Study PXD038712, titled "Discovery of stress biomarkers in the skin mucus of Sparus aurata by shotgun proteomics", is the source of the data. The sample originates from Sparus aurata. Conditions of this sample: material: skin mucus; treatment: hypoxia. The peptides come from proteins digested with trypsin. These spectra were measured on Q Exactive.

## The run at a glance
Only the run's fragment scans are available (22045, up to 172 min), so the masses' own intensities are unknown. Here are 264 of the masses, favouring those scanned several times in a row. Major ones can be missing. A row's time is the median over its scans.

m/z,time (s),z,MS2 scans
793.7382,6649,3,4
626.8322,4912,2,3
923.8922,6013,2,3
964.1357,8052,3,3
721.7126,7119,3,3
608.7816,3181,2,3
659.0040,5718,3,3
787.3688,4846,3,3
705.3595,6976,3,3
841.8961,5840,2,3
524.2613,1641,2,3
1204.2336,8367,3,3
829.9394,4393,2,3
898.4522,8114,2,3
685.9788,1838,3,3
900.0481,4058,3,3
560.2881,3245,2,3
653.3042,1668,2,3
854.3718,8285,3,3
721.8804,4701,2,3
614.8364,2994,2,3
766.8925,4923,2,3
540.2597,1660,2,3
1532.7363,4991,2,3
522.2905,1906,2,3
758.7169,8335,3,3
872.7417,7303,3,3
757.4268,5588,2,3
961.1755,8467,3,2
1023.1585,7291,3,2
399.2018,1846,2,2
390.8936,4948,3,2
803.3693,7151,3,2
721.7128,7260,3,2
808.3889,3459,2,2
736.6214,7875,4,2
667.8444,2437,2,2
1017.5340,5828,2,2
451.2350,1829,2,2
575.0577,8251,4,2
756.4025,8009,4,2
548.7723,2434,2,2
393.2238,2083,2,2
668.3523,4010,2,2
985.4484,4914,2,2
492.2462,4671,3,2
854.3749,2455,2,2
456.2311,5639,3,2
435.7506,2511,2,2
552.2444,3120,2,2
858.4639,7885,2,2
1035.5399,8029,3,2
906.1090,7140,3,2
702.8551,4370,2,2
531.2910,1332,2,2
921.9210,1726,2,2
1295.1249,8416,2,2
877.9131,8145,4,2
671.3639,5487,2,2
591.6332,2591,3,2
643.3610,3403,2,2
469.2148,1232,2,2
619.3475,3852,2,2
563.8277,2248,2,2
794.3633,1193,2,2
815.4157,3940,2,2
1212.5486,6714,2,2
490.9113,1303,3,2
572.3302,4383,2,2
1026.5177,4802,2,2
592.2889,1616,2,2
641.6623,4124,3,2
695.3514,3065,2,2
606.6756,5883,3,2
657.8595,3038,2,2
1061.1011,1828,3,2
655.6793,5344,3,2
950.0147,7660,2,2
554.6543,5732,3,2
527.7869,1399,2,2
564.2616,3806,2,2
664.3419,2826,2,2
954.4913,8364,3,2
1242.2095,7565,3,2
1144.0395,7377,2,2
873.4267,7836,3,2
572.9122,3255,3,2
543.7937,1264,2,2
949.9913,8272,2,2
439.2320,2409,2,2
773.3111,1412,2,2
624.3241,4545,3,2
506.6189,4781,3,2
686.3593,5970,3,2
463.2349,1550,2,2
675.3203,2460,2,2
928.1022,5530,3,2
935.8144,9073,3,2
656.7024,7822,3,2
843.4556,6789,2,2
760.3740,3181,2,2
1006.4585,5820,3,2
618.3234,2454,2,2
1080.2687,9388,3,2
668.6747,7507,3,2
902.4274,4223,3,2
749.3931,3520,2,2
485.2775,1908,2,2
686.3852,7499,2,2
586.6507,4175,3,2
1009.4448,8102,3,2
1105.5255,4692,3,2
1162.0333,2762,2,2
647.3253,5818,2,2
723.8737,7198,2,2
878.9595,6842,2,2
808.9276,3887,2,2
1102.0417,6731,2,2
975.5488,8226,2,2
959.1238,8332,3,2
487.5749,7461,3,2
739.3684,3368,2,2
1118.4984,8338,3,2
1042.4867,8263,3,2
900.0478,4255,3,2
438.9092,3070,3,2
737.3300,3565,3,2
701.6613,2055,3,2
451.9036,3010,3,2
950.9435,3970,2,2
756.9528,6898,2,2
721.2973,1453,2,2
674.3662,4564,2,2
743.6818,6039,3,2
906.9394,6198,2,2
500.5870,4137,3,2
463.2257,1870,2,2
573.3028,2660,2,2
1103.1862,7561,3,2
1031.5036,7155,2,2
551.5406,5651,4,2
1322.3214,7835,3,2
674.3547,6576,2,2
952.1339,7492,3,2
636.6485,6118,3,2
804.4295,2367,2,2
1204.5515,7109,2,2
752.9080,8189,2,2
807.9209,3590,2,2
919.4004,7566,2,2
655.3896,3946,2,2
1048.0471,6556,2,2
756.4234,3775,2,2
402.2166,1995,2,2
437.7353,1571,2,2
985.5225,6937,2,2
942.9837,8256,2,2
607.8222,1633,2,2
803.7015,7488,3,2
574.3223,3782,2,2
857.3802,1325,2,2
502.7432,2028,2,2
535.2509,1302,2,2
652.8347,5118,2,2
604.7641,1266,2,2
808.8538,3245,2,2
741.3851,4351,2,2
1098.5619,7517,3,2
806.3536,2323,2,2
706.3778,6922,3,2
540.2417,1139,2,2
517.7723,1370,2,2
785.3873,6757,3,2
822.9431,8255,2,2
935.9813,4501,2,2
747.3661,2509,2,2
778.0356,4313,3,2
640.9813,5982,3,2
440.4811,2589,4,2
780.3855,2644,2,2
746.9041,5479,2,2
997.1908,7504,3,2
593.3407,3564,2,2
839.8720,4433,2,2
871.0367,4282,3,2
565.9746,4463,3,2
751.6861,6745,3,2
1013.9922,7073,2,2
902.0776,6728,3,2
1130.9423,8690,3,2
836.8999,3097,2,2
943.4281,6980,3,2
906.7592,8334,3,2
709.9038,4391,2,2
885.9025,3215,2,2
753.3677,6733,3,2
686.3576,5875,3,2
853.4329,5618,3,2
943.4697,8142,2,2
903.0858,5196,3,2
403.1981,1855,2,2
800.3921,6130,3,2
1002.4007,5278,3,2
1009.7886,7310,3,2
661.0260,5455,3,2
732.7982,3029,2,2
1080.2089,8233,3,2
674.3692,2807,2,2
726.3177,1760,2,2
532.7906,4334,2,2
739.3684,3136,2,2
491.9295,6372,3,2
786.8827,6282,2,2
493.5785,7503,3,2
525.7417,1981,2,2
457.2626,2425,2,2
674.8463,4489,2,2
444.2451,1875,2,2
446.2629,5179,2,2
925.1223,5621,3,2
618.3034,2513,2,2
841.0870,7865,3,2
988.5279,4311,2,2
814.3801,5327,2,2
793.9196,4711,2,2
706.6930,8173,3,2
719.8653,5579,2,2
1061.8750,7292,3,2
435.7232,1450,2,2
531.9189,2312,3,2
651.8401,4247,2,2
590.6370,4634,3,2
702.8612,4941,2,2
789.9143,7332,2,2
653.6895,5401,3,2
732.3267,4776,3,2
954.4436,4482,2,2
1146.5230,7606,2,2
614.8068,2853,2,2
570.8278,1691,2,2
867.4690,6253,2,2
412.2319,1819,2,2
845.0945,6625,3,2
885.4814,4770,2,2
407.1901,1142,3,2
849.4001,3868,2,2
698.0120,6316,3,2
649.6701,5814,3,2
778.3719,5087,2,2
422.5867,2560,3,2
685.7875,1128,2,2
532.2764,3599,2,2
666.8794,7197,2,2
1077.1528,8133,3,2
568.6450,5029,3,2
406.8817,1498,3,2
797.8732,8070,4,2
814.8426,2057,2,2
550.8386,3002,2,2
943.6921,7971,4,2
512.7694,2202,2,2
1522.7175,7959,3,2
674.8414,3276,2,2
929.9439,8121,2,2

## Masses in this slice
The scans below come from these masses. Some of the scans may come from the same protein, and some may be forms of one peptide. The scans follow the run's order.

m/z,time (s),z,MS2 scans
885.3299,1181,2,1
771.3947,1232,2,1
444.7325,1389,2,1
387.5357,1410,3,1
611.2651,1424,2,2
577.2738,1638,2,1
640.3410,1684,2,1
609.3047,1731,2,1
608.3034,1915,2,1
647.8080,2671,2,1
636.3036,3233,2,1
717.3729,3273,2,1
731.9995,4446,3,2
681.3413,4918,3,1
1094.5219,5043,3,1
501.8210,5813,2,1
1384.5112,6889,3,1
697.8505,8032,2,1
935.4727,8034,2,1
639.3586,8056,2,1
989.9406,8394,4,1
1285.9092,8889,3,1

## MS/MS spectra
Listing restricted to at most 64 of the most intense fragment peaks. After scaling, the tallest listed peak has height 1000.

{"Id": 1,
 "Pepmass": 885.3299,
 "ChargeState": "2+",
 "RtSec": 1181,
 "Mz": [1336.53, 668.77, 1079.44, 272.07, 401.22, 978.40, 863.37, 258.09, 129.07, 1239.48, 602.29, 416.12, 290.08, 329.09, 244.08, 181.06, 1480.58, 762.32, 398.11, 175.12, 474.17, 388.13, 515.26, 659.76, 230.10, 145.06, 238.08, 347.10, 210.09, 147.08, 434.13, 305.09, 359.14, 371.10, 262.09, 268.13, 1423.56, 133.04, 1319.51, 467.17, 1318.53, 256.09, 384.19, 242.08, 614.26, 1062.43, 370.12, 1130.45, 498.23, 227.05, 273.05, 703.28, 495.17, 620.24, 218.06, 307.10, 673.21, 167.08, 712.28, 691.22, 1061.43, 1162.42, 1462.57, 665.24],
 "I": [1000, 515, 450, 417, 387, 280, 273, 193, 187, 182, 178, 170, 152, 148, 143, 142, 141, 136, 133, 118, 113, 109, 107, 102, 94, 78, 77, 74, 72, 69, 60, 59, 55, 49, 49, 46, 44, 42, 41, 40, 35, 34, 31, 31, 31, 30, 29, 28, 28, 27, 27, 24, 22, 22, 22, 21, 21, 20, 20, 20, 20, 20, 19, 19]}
Match: EC[+57.0215]GSPC[+57.0215]TDTC[+57.0215]SNPER 0.99
Source protein: VWFD domain-containing protein (A0A671WTC0)
Labelled peaks: 133.04 [imm(C(cam))] | 145.06 [int GS] | 175.12 [y1] | 218.06 [int C[+57.0215]G] | 230.10 [int PC[+57.0215]-CO] | 258.09 [int PC[+57.0215]] | 262.09 [a2] | 272.07 [b2-H2O] | 290.08 [b2] | 305.09 [int C[+57.0215]GS] | 329.09 [b3-H2O] | 347.10 [b3] | 359.14 [int PC[+57.0215]T] | 384.19 [y3-NH3] | 401.22 [y3] | 416.12 [b4-H2O] | 434.13 [b4] | 474.17 [int PC[+57.0215]TD] | 498.23 [y4-NH3] | 515.26 [y4] | 602.29 [y5] | 620.24 [y10++] | 659.76 [y11-H2O++] | 668.77 [y11++] | 673.21 [b6-H2O] | 691.22 [b6] | 703.28 [y12-H2O++] | 712.28 [y12++] | 762.32 [y6] | 863.37 [y7] | 978.40 [y8] | 1061.43 [y9-H2O] | 1062.43 [y9-NH3] | 1079.44 [y9] | 1239.48 [y10] | 1318.53 [y11-H2O] | 1319.51 [y11-NH3] | 1336.53 [y11] | 1423.56 [y12] | 1462.57 [y13-H2O] | 1480.58 [y13]

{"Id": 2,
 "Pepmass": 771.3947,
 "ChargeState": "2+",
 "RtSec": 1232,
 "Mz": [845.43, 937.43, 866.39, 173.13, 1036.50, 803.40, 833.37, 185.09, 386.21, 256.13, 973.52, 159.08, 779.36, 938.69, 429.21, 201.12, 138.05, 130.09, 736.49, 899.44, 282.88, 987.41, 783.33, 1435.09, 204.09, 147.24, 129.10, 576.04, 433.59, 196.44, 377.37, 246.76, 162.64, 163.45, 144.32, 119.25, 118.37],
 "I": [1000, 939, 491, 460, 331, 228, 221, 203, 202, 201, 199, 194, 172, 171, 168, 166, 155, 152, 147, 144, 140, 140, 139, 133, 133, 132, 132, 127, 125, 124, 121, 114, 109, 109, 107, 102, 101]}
Match: SPAAQNKPSFQPGGR 0.90
Source protein: PDZ and LIM domain 5b (PDLIM5, A0A671XU18)
Labelled peaks: 185.09 [b2] | 256.13 [b3] | 386.21 [y4] | 845.43 [y8] | 973.52 [y9]
Further peaks fit a co-eluting peptide: TGASGMVASSSSSAQGR (2+, m/z 770.85): 159.08 [b2] | 779.36 [y8] | 866.39 [y9] | 937.43 [y10] | 1036.50 [y11]

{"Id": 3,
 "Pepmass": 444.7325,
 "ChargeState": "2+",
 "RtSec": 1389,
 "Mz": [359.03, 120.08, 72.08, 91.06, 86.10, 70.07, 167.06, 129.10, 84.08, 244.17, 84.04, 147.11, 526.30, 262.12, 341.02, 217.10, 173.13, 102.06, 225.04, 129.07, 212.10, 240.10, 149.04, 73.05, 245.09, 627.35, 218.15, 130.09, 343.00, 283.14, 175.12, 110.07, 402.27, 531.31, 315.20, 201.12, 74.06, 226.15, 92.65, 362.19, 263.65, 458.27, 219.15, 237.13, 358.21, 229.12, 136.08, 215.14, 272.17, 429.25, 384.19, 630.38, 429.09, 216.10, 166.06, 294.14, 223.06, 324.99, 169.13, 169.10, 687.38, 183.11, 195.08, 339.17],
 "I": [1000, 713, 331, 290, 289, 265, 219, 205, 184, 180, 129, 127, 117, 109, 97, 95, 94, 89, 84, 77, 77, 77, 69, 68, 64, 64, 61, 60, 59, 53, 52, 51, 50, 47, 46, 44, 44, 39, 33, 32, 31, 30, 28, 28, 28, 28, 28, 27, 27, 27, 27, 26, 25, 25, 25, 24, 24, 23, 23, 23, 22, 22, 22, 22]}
Match: FNTPNAPK 0.99
Source protein: Obg-like ATPase 1 (LOC115597645, A0A671YQK5)
Labelled peaks: 70.07 [imm(P)] | 74.06 [imm(T)] | 84.08 [imm(K-NH3)] | 120.08 [imm(F)] | 129.10 [y1-H2O] | 130.09 [y1-NH3] | 147.11 [y1] | 226.15 [y2-H2O] | 244.17 [y2] | 245.09 [b2-NH3] | 262.12 [b2] | 263.65 [y5++] | 283.14 [int PNA] | 315.20 [y3] | 362.19 [y7-H2O++] | 384.19 [int TPNA] | 429.25 [y4] | 526.30 [y5] | 627.35 [y6]

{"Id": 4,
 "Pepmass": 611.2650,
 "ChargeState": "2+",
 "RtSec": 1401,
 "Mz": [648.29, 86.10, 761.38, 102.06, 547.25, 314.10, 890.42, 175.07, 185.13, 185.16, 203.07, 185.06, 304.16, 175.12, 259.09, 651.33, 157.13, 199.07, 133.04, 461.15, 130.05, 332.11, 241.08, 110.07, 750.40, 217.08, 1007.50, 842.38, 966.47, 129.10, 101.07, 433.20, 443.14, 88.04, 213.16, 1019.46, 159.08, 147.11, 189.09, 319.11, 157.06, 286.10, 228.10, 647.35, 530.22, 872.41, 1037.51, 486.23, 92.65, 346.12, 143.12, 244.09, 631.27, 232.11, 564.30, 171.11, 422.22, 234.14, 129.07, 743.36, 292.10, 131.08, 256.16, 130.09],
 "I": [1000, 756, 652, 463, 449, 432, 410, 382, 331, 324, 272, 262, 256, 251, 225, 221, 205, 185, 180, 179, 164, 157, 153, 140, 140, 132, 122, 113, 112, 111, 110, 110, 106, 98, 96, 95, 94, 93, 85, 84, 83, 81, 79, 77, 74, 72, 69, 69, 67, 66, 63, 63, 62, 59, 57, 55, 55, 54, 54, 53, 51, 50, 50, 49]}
Match: DSEELTNEER 0.99
Source protein: Tyrosine 3-monooxygenase/tryptophan 5-monooxygenase activation protein, beta polypeptide like (LOC115567184, A0A671V5M6)
Labelled peaks: 86.10 [imm(L/I)] | 88.04 [a1] | 102.06 [imm(E)] | 175.07 [a2] | 175.12 [y1] | 185.06 [b2-H2O] | 189.09 [int SE-CO] | 199.07 [int SE-H2O] | 203.07 [b2] | 217.08 [int SE] | 241.08 [int EE-H2O] | 244.09 [int NE] | 259.09 [int EE] | 304.16 [y2] | 314.10 [b3-H2O] | 332.11 [b3] | 346.12 [int SEE] | 433.20 [y3] | 443.14 [b4-H2O] | 461.15 [b4] | 530.22 [y4-NH3] | 547.25 [y4] | 631.27 [y5-NH3] | 648.29 [y5] | 743.36 [y6-H2O] | 761.38 [y6] | 872.41 [y7-H2O] | 890.42 [y7] | 1019.46 [y8]

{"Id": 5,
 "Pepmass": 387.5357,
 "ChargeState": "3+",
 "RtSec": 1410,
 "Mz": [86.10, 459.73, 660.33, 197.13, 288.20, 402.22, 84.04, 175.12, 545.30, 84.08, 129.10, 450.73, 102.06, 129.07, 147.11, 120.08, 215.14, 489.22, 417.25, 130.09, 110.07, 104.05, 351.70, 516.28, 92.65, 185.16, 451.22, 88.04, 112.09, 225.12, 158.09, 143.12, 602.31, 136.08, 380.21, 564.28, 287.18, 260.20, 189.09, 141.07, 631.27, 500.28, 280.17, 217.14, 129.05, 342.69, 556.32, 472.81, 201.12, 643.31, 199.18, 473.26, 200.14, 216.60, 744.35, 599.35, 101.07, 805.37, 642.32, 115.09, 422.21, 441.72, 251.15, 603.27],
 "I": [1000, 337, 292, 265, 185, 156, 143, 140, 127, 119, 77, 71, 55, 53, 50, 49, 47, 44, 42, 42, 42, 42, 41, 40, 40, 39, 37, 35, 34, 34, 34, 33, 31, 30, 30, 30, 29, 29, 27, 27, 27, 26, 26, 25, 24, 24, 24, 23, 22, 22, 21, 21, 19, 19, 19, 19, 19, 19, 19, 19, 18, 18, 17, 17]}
Match: ELDTERELR 0.99
Source protein: Tropomyosin 4b (tpm4b, A0A671YX44)
Labelled peaks: 84.04 [imm(E-H2O)] | 86.10 [imm(L/I)] | 88.04 [imm(D)] | 102.06 [a1] | 112.09 [imm(R-NH3)] | 158.09 [y1-NH3] | 175.12 [y1] | 215.14 [a2] | 225.12 [b2-H2O] | 287.18 [y4++] | 288.20 [y2] | 342.69 [y5-H2O++] | 351.70 [y5++] | 402.22 [y6++] | 417.25 [y3] | 450.73 [y7-H2O++] | 451.22 [y7-NH3++] | 459.73 [y7++] | 516.28 [y8++] | 556.32 [y4-NH3] | 744.35 [b6]

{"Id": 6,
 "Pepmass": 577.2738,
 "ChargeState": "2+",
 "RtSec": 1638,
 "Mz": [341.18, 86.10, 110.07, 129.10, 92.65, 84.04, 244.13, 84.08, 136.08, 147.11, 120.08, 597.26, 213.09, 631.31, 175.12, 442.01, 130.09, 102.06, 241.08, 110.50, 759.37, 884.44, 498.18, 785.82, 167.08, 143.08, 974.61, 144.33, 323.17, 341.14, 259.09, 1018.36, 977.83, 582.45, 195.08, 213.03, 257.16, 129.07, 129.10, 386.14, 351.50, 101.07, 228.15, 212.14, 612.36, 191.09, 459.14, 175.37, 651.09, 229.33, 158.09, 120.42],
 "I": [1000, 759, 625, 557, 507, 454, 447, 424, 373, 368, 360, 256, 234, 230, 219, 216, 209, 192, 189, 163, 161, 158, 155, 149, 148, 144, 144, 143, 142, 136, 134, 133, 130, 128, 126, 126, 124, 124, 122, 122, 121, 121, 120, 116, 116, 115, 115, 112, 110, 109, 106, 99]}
Match: unidentified

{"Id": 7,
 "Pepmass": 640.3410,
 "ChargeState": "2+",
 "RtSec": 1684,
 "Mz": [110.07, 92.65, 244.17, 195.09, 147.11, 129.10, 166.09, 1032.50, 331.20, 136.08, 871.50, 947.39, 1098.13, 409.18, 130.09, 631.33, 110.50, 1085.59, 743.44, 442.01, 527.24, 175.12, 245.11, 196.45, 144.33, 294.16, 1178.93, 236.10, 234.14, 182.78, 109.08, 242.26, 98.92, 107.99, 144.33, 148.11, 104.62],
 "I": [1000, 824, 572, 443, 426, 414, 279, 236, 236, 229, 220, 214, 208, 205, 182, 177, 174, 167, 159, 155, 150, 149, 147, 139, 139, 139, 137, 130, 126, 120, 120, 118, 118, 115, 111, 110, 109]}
Match: HGVDAGPIVASTR 0.90
Source protein: Thymopoietin a (tmpoa, A0A671V601)
Labelled peaks: 110.07 [imm(H)] | 175.12 [y1] | 195.09 [b2] | 294.16 [b3] | 409.18 [b4] | 631.33 [precursor-H2O++] | 743.44 [y7] | 871.50 [y9] | 1085.59 [y11]

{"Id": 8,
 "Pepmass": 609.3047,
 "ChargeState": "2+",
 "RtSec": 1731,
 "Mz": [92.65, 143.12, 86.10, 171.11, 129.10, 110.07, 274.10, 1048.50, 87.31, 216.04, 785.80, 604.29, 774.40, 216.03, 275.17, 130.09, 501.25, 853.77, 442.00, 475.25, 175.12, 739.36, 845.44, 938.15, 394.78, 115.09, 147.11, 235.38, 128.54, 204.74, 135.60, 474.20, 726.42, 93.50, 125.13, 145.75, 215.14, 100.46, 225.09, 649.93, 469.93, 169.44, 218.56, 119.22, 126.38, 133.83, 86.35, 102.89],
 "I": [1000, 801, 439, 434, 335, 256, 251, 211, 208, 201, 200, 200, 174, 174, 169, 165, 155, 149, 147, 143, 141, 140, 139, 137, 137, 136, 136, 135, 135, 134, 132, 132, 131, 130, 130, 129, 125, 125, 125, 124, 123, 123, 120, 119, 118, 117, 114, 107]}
Match: AVSDAAVEAEAGK 0.99
Source protein: Large ribosomal subunit protein bL9m (mrpl9, A0A671W1T4)
Labelled peaks: 129.10 [y1-H2O] | 130.09 [y1-NH3] | 143.12 [a2] | 147.11 [y1] | 171.11 [b2] | 274.10 [int SDA] | 275.17 [y3] | 475.25 [y5] | 604.29 [y6] | 774.40 [y8] | 845.44 [y9]

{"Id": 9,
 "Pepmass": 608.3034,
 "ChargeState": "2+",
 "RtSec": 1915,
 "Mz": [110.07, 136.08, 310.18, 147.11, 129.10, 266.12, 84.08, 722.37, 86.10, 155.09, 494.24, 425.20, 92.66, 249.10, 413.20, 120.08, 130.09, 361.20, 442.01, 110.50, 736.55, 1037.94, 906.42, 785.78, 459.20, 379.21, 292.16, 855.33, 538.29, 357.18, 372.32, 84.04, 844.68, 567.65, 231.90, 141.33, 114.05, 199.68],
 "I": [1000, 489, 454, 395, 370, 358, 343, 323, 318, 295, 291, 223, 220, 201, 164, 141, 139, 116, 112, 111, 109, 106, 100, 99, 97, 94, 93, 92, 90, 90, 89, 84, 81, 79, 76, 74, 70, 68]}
Match: HQLDPSIDYK 0.99
Source protein: POF1B helix-loop-helix domain-containing protein (pof1b, A0A671VT07)
Labelled peaks: 84.04 [imm(Q-NH3)] | 84.08 [imm(K-NH3)] | 86.10 [imm(L/I)] | 110.07 [imm(H)] | 129.10 [y1-H2O] | 130.09 [y1-NH3] | 136.08 [imm(Y)] | 147.11 [y1] | 249.10 [b2-NH3] | 266.12 [b2] | 292.16 [y2-H2O] | 310.18 [y2] | 357.18 [int QLD] | 361.20 [b3-H2O] | 379.21 [b3] | 413.20 [int LDPS] | 425.20 [y3] | 494.24 [b4] | 538.29 [y4] | 722.37 [y6] | 906.42 [b8]

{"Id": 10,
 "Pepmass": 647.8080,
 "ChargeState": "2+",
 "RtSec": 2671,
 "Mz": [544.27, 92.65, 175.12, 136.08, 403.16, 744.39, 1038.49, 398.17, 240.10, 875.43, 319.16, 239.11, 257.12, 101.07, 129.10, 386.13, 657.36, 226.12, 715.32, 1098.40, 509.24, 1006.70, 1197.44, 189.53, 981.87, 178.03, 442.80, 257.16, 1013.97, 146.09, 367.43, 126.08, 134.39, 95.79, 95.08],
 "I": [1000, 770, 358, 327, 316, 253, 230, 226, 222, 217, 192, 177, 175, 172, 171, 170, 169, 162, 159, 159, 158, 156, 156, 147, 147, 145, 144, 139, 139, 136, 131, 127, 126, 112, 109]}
Match: QQYMSLPQGDK 0.99
Source protein: Glutamine synthetase (GLUL, A0A671V013)
Labelled peaks: 101.07 [a1] | 129.10 [y1-H2O] | 136.08 [imm(Y)] | 226.12 [int PQ] | 239.11 [b2-H2O] | 240.10 [b2-NH3] | 257.12 [b2] | 319.16 [y3] | 398.17 [int PQGD] | 403.16 [b3-NH3] | 544.27 [y5] | 657.36 [y6] | 744.39 [y7] | 875.43 [y8] | 1038.49 [y9]

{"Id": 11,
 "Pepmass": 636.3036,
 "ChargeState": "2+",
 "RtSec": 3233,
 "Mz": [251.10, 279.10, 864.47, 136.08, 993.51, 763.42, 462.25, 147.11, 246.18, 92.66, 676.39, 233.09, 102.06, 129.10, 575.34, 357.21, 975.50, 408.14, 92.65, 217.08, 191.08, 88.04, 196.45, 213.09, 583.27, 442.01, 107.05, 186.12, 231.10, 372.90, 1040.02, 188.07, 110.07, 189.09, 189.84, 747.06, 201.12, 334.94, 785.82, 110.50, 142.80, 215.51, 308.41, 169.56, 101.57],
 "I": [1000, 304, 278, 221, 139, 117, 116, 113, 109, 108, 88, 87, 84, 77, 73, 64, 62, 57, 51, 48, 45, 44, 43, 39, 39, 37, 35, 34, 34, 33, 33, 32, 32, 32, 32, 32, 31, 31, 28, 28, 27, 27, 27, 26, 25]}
Match: DYETSTLSEVK 0.99
Source protein: Actinin alpha 4 (ACTN4, A0A671WKF9)
Labelled peaks: 88.04 [a1] | 102.06 [imm(E)] | 129.10 [y1-H2O] | 136.08 [imm(Y)] | 147.11 [y1] | 189.09 [int TS] | 201.12 [int LS] | 213.09 [int ET-H2O] | 217.08 [int SE] | 231.10 [int ET] | 246.18 [y2] | 251.10 [a2] | 279.10 [b2] | 357.21 [y3-H2O] | 408.14 [b3] | 462.25 [y4] | 575.34 [y5] | 676.39 [y6] | 763.42 [y7] | 864.47 [y8] | 975.50 [y9-H2O] | 993.51 [y9]

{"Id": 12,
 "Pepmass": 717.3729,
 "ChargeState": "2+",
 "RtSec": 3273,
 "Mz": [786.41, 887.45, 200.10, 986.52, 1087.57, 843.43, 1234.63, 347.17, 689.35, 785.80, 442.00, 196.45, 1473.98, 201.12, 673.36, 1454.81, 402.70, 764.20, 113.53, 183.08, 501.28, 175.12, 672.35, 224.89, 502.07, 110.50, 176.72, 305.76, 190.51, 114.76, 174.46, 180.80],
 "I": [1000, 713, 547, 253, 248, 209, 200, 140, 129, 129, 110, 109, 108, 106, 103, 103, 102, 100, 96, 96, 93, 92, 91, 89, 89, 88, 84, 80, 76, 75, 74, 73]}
Match: AQFTVTPGSEQIR 0.99
Source protein: Aconitate hydratase, mitochondrial (ACO2, A0A671U1I2)
Labelled peaks: 175.12 [y1] | 183.08 [b2-NH3] | 200.10 [b2] | 201.12 [int TV] | 347.17 [b3] | 689.35 [y6] | 786.41 [y7] | 887.45 [y8] | 986.52 [y9] | 1087.57 [y10] | 1234.63 [y11]

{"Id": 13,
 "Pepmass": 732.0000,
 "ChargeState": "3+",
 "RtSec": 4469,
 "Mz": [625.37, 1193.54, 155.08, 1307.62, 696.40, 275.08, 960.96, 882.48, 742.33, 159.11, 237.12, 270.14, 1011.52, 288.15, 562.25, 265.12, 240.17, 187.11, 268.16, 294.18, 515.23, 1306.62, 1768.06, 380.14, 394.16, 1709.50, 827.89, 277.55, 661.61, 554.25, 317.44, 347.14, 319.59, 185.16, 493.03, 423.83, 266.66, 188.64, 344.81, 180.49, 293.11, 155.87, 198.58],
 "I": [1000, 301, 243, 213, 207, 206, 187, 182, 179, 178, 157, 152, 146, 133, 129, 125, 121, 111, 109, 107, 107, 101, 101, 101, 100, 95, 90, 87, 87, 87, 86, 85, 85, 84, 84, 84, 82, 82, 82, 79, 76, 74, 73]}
Match: NC[+57.0215]PGIC[+57.0215]SVLGGSHISTYDEK 0.90
Source protein: VWFD domain-containing protein (A0A671WTC0)
Labelled peaks: 275.08 [b2] | 554.25 [y4] | 742.33 [y6] | 1193.54 [y11] | 1306.62 [y12]

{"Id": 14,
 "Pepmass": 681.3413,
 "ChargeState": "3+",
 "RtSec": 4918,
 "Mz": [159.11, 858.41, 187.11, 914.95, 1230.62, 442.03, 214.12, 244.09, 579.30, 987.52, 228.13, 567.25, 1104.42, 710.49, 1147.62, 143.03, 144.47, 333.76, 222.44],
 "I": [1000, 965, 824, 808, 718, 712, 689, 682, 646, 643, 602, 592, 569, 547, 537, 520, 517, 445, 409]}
Match: VNLEDQINEAEARGEGAVK 0.90
Source protein: Intermediate filament protein ON3-like (LOC115585627, A0A671YCQ4)
Labelled peaks: 159.11 [y3++] | 214.12 [b2] | 228.13 [int GAV] | 244.09 [int GEG] | 858.41 [y16++] | 914.95 [y17++] | 987.52 [y10] | 1230.62 [y12]

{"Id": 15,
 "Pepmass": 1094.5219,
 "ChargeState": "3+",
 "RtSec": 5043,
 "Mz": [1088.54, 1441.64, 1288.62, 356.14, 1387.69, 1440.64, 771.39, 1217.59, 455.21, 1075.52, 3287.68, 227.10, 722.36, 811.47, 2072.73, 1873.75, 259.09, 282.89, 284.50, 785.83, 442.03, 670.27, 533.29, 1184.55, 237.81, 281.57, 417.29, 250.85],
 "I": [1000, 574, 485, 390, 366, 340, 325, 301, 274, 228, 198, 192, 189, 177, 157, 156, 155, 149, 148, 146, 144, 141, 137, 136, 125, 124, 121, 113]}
Match: AKLEEAEPDEAGAEPEEVVAEPETEVVESAK 0.60 / anything else 0.40
Source protein: H/ACA ribonucleoprotein complex subunit DKC1 (dkc1, A0A671YGE6), if the peptide is right
Labelled peaks: 227.10 [int EP] | 259.09 [int EE] | 356.14 [int EPE] | 455.21 [int PEEV] | 533.29 [y5] | 771.39 [b7] | 1088.54 [y10] | 1217.59 [y11] | 1288.62 [y12] | 1387.69 [y13] | 1440.64 [b14] | 1441.64 [b14 isotope]

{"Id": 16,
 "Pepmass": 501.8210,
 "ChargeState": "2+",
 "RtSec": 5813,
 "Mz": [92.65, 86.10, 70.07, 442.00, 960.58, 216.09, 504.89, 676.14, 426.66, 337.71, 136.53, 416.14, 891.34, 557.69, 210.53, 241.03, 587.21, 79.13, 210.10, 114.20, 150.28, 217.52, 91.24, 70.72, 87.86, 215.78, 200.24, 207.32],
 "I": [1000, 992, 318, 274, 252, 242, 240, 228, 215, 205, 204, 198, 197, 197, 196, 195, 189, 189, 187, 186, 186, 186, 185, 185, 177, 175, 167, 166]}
Match: no peptide assigned

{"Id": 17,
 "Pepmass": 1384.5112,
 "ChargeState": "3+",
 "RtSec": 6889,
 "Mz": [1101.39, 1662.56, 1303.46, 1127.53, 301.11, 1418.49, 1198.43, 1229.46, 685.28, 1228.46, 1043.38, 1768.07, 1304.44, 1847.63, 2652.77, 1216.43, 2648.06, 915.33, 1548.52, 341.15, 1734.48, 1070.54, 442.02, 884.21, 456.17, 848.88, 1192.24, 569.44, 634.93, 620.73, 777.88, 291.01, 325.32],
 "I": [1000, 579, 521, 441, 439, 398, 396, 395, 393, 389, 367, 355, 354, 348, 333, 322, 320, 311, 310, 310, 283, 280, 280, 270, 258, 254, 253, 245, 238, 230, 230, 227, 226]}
Match: unassigned

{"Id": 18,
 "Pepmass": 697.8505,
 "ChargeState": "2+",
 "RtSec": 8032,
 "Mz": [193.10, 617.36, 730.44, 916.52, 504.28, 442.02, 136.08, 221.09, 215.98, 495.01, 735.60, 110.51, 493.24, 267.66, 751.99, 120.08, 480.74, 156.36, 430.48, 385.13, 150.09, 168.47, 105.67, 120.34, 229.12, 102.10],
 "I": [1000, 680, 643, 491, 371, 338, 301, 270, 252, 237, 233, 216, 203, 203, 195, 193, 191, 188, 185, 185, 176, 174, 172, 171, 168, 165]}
Match: GYEEWILSEIR 0.99
Source protein: Actinin alpha 4 (ACTN4, A0A671WKF9)
Labelled peaks: 136.08 [imm(Y)] | 193.10 [a2] | 221.09 [b2] | 504.28 [y4] | 617.36 [y5] | 730.44 [y6] | 916.52 [y7]

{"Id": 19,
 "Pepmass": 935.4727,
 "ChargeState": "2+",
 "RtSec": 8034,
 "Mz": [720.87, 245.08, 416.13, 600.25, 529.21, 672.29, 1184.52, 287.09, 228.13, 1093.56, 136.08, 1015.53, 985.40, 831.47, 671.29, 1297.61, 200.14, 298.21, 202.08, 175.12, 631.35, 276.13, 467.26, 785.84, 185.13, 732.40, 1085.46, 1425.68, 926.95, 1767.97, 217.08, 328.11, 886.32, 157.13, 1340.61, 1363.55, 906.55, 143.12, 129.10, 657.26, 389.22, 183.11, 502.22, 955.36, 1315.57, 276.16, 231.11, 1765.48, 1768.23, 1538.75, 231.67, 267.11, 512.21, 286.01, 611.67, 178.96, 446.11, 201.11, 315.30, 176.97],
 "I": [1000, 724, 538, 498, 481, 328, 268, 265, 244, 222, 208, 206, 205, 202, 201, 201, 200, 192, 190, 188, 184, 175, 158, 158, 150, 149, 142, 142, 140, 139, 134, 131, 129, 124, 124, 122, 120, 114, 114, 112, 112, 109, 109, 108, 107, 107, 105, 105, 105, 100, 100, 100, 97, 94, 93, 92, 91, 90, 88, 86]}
Match: LALFQLGTFQQDMTEK 0.90
Source protein: RRM domain-containing protein (A0A671UMH3)
Labelled peaks: 129.10 [y1-H2O] | 157.13 [a2] | 185.13 [b2] | 276.16 [y2] | 298.21 [b3] | 1184.52 [y10] | 1297.61 [y11]

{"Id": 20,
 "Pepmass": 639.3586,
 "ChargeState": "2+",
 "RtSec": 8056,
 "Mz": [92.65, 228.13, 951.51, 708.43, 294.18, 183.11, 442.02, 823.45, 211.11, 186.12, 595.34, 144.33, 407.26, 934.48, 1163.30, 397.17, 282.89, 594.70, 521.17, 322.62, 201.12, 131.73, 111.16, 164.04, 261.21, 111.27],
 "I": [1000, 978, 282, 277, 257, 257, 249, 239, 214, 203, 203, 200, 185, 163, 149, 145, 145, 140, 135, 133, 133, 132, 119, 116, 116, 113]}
Match: INVQDITSLFK 0.99
Source protein: Caspase-6 (CASP6, A0A671WSW7)
Labelled peaks: 183.11 [int SL-H2O] | 201.12 [int SL] | 211.11 [b2-NH3] | 228.13 [b2] | 294.18 [y2] | 407.26 [y3] | 595.34 [y5] | 708.43 [y6] | 823.45 [y7] | 934.48 [y8-NH3] | 951.51 [y8]

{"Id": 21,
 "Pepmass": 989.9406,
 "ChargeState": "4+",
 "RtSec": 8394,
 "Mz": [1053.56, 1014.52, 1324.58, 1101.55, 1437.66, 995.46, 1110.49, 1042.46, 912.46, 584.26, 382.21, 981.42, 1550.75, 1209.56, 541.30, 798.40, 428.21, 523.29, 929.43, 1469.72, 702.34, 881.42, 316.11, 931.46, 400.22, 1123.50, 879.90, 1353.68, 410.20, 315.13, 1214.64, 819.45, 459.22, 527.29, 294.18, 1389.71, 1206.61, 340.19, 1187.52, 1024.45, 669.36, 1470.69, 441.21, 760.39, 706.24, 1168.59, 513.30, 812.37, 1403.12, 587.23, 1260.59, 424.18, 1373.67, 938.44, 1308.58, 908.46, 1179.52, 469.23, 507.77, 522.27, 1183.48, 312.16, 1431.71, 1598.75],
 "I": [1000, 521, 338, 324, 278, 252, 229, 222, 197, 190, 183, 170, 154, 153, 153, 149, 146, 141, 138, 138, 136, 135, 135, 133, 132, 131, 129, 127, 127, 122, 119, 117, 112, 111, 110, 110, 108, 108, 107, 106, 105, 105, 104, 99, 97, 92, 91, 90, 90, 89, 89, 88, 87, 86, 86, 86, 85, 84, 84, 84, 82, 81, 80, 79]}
Match: QAATSPLEEDIDAEIEEEEVC[+57.0215]ESDVDPHFQHLFK 0.90
Source protein: calpain-2 (LOC115597148, A0A671YNN8)
Labelled peaks: 294.18 [y2] | 312.16 [int VDP] | 316.11 [int DAE] | 340.19 [int PLE] | 441.21 [b5-H2O] | 459.22 [b5] | 469.23 [int PLEE] | 527.29 [y8++] | 584.26 [int PLEED] | 669.36 [b7] | 760.39 [int PHFQHL] | 798.40 [b8] | 819.45 [y6] | 879.90 [y14++] | 929.43 [y15++] | 1024.45 [b10-H2O] | 1042.46 [b10] | 1053.56 [y8] | 1168.59 [y9] | 1187.52 [y19++] | 1308.58 [y21++] | 1324.58 [b13-NH3] | 1469.72 [y12] | 1598.75 [y13]
Further peaks fit a co-eluting peptide: EAGGILLDVDGGPFDLM[+15.9949]SR (2+, m/z 989.48): 315.13 [b4] | 428.21 [b5] | 522.27 [y4] | 541.30 [b6] | 881.42 [y7] | 938.44 [y8] | 995.46 [y9] | 1110.49 [y10] | 1209.56 [y11] | 1437.66 [y13] | 1550.75 [y14]

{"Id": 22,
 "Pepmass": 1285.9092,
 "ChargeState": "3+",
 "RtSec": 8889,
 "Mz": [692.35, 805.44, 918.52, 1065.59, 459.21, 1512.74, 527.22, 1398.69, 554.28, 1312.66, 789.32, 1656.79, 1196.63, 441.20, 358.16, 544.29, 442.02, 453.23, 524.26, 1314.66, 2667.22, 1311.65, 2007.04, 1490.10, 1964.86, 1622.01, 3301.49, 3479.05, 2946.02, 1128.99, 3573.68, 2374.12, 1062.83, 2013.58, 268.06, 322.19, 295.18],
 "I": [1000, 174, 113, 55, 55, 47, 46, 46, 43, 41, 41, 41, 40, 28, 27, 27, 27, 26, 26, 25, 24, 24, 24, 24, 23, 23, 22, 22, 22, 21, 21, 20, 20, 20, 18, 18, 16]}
Match: TIEDLPEWNFDGSSTYQSEGSNSDMFLIPAAMFR 0.90
Source protein: Glutamine synthetase (GLUL, A0A671V013)
Labelled peaks: 322.19 [y2] | 358.16 [int IED] | 441.20 [b4-H2O] | 453.23 [y3] | 459.21 [b4] | 524.26 [y4] | 527.22 [int PEWN] | 554.28 [b5-H2O] | 692.35 [y6] | 789.32 [int PEWNFD] | 805.44 [y7] | 918.52 [y8] | 1065.59 [y9] | 1196.63 [y10] | 1311.65 [y11] | 1398.69 [y12] | 1512.74 [y13] | 1656.79 [y15]

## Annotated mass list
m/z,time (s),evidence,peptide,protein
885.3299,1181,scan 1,EC[+57.0215]GSPC[+57.0215]TDTC[+57.0215]SNPER,VWFD domain-containing protein (A0A671WTC0)
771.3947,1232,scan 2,SPAAQNKPSFQPGGR,PDLIM5
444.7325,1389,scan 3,FNTPNAPK,Obg-like ATPase 1 (A0A671YQK5)
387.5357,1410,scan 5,ELDTERELR,tpm4b
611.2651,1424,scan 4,DSEELTNEER,"Tyrosine 3-monooxygenase/tryptophan 5-monooxygenase activation protein, beta polypeptide like (A0A671V5M6)"
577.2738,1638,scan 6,unknown,-
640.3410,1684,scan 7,HGVDAGPIVASTR,tmpoa
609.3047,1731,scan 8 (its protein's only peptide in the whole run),AVSDAAVEAEAGK,mrpl9 (rests on one peptide)
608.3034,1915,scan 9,HQLDPSIDYK,pof1b
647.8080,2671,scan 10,QQYMSLPQGDK,GLUL
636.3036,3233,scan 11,DYETSTLSEVK,ACTN4
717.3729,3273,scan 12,AQFTVTPGSEQIR,ACO2
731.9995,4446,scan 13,NC[+57.0215]PGIC[+57.0215]SVLGGSHISTYDEK,VWFD domain-containing protein (A0A671WTC0)
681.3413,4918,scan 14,VNLEDQINEAEARGEGAVK,Intermediate filament protein ON3-like (A0A671YCQ4)
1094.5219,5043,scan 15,AKLEEAEPDEAGAEPEEVVAEPETEVVESAK (uncertain),"dkc1, if the peptide is right"
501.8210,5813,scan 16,unknown,-
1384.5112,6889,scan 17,unknown,-
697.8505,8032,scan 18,GYEEWILSEIR,ACTN4
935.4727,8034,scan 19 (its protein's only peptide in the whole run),LALFQLGTFQQDMTEK,RRM domain-containing protein (A0A671UMH3) (rests on one peptide)
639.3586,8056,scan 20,INVQDITSLFK,CASP6
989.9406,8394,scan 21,QAATSPLEEDIDAEIEEEEVC[+57.0215]ESDVDPHFQHLFK,calpain-2 (A0A671YNN8)
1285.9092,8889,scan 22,TIEDLPEWNFDGSSTYQSEGSNSDMFLIPAAMFR,GLUL

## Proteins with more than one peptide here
- Scans 1 and 13: 2 peptides of VWFD domain-containing protein (A0A671WTC0). These scans cover residues 274-288 and 357-376 of its 1322 residues.
- Scans 10 and 22: 2 peptides of Glutamine synthetase (GLUL, A0A671V013). These scans cover residues 38-48 and 76-109 of its 396 residues.
- Scans 11 and 18: 2 peptides of Actinin alpha 4 (ACTN4, A0A671WKF9). These scans cover residues 364-374 and 408-418 of its 814 residues.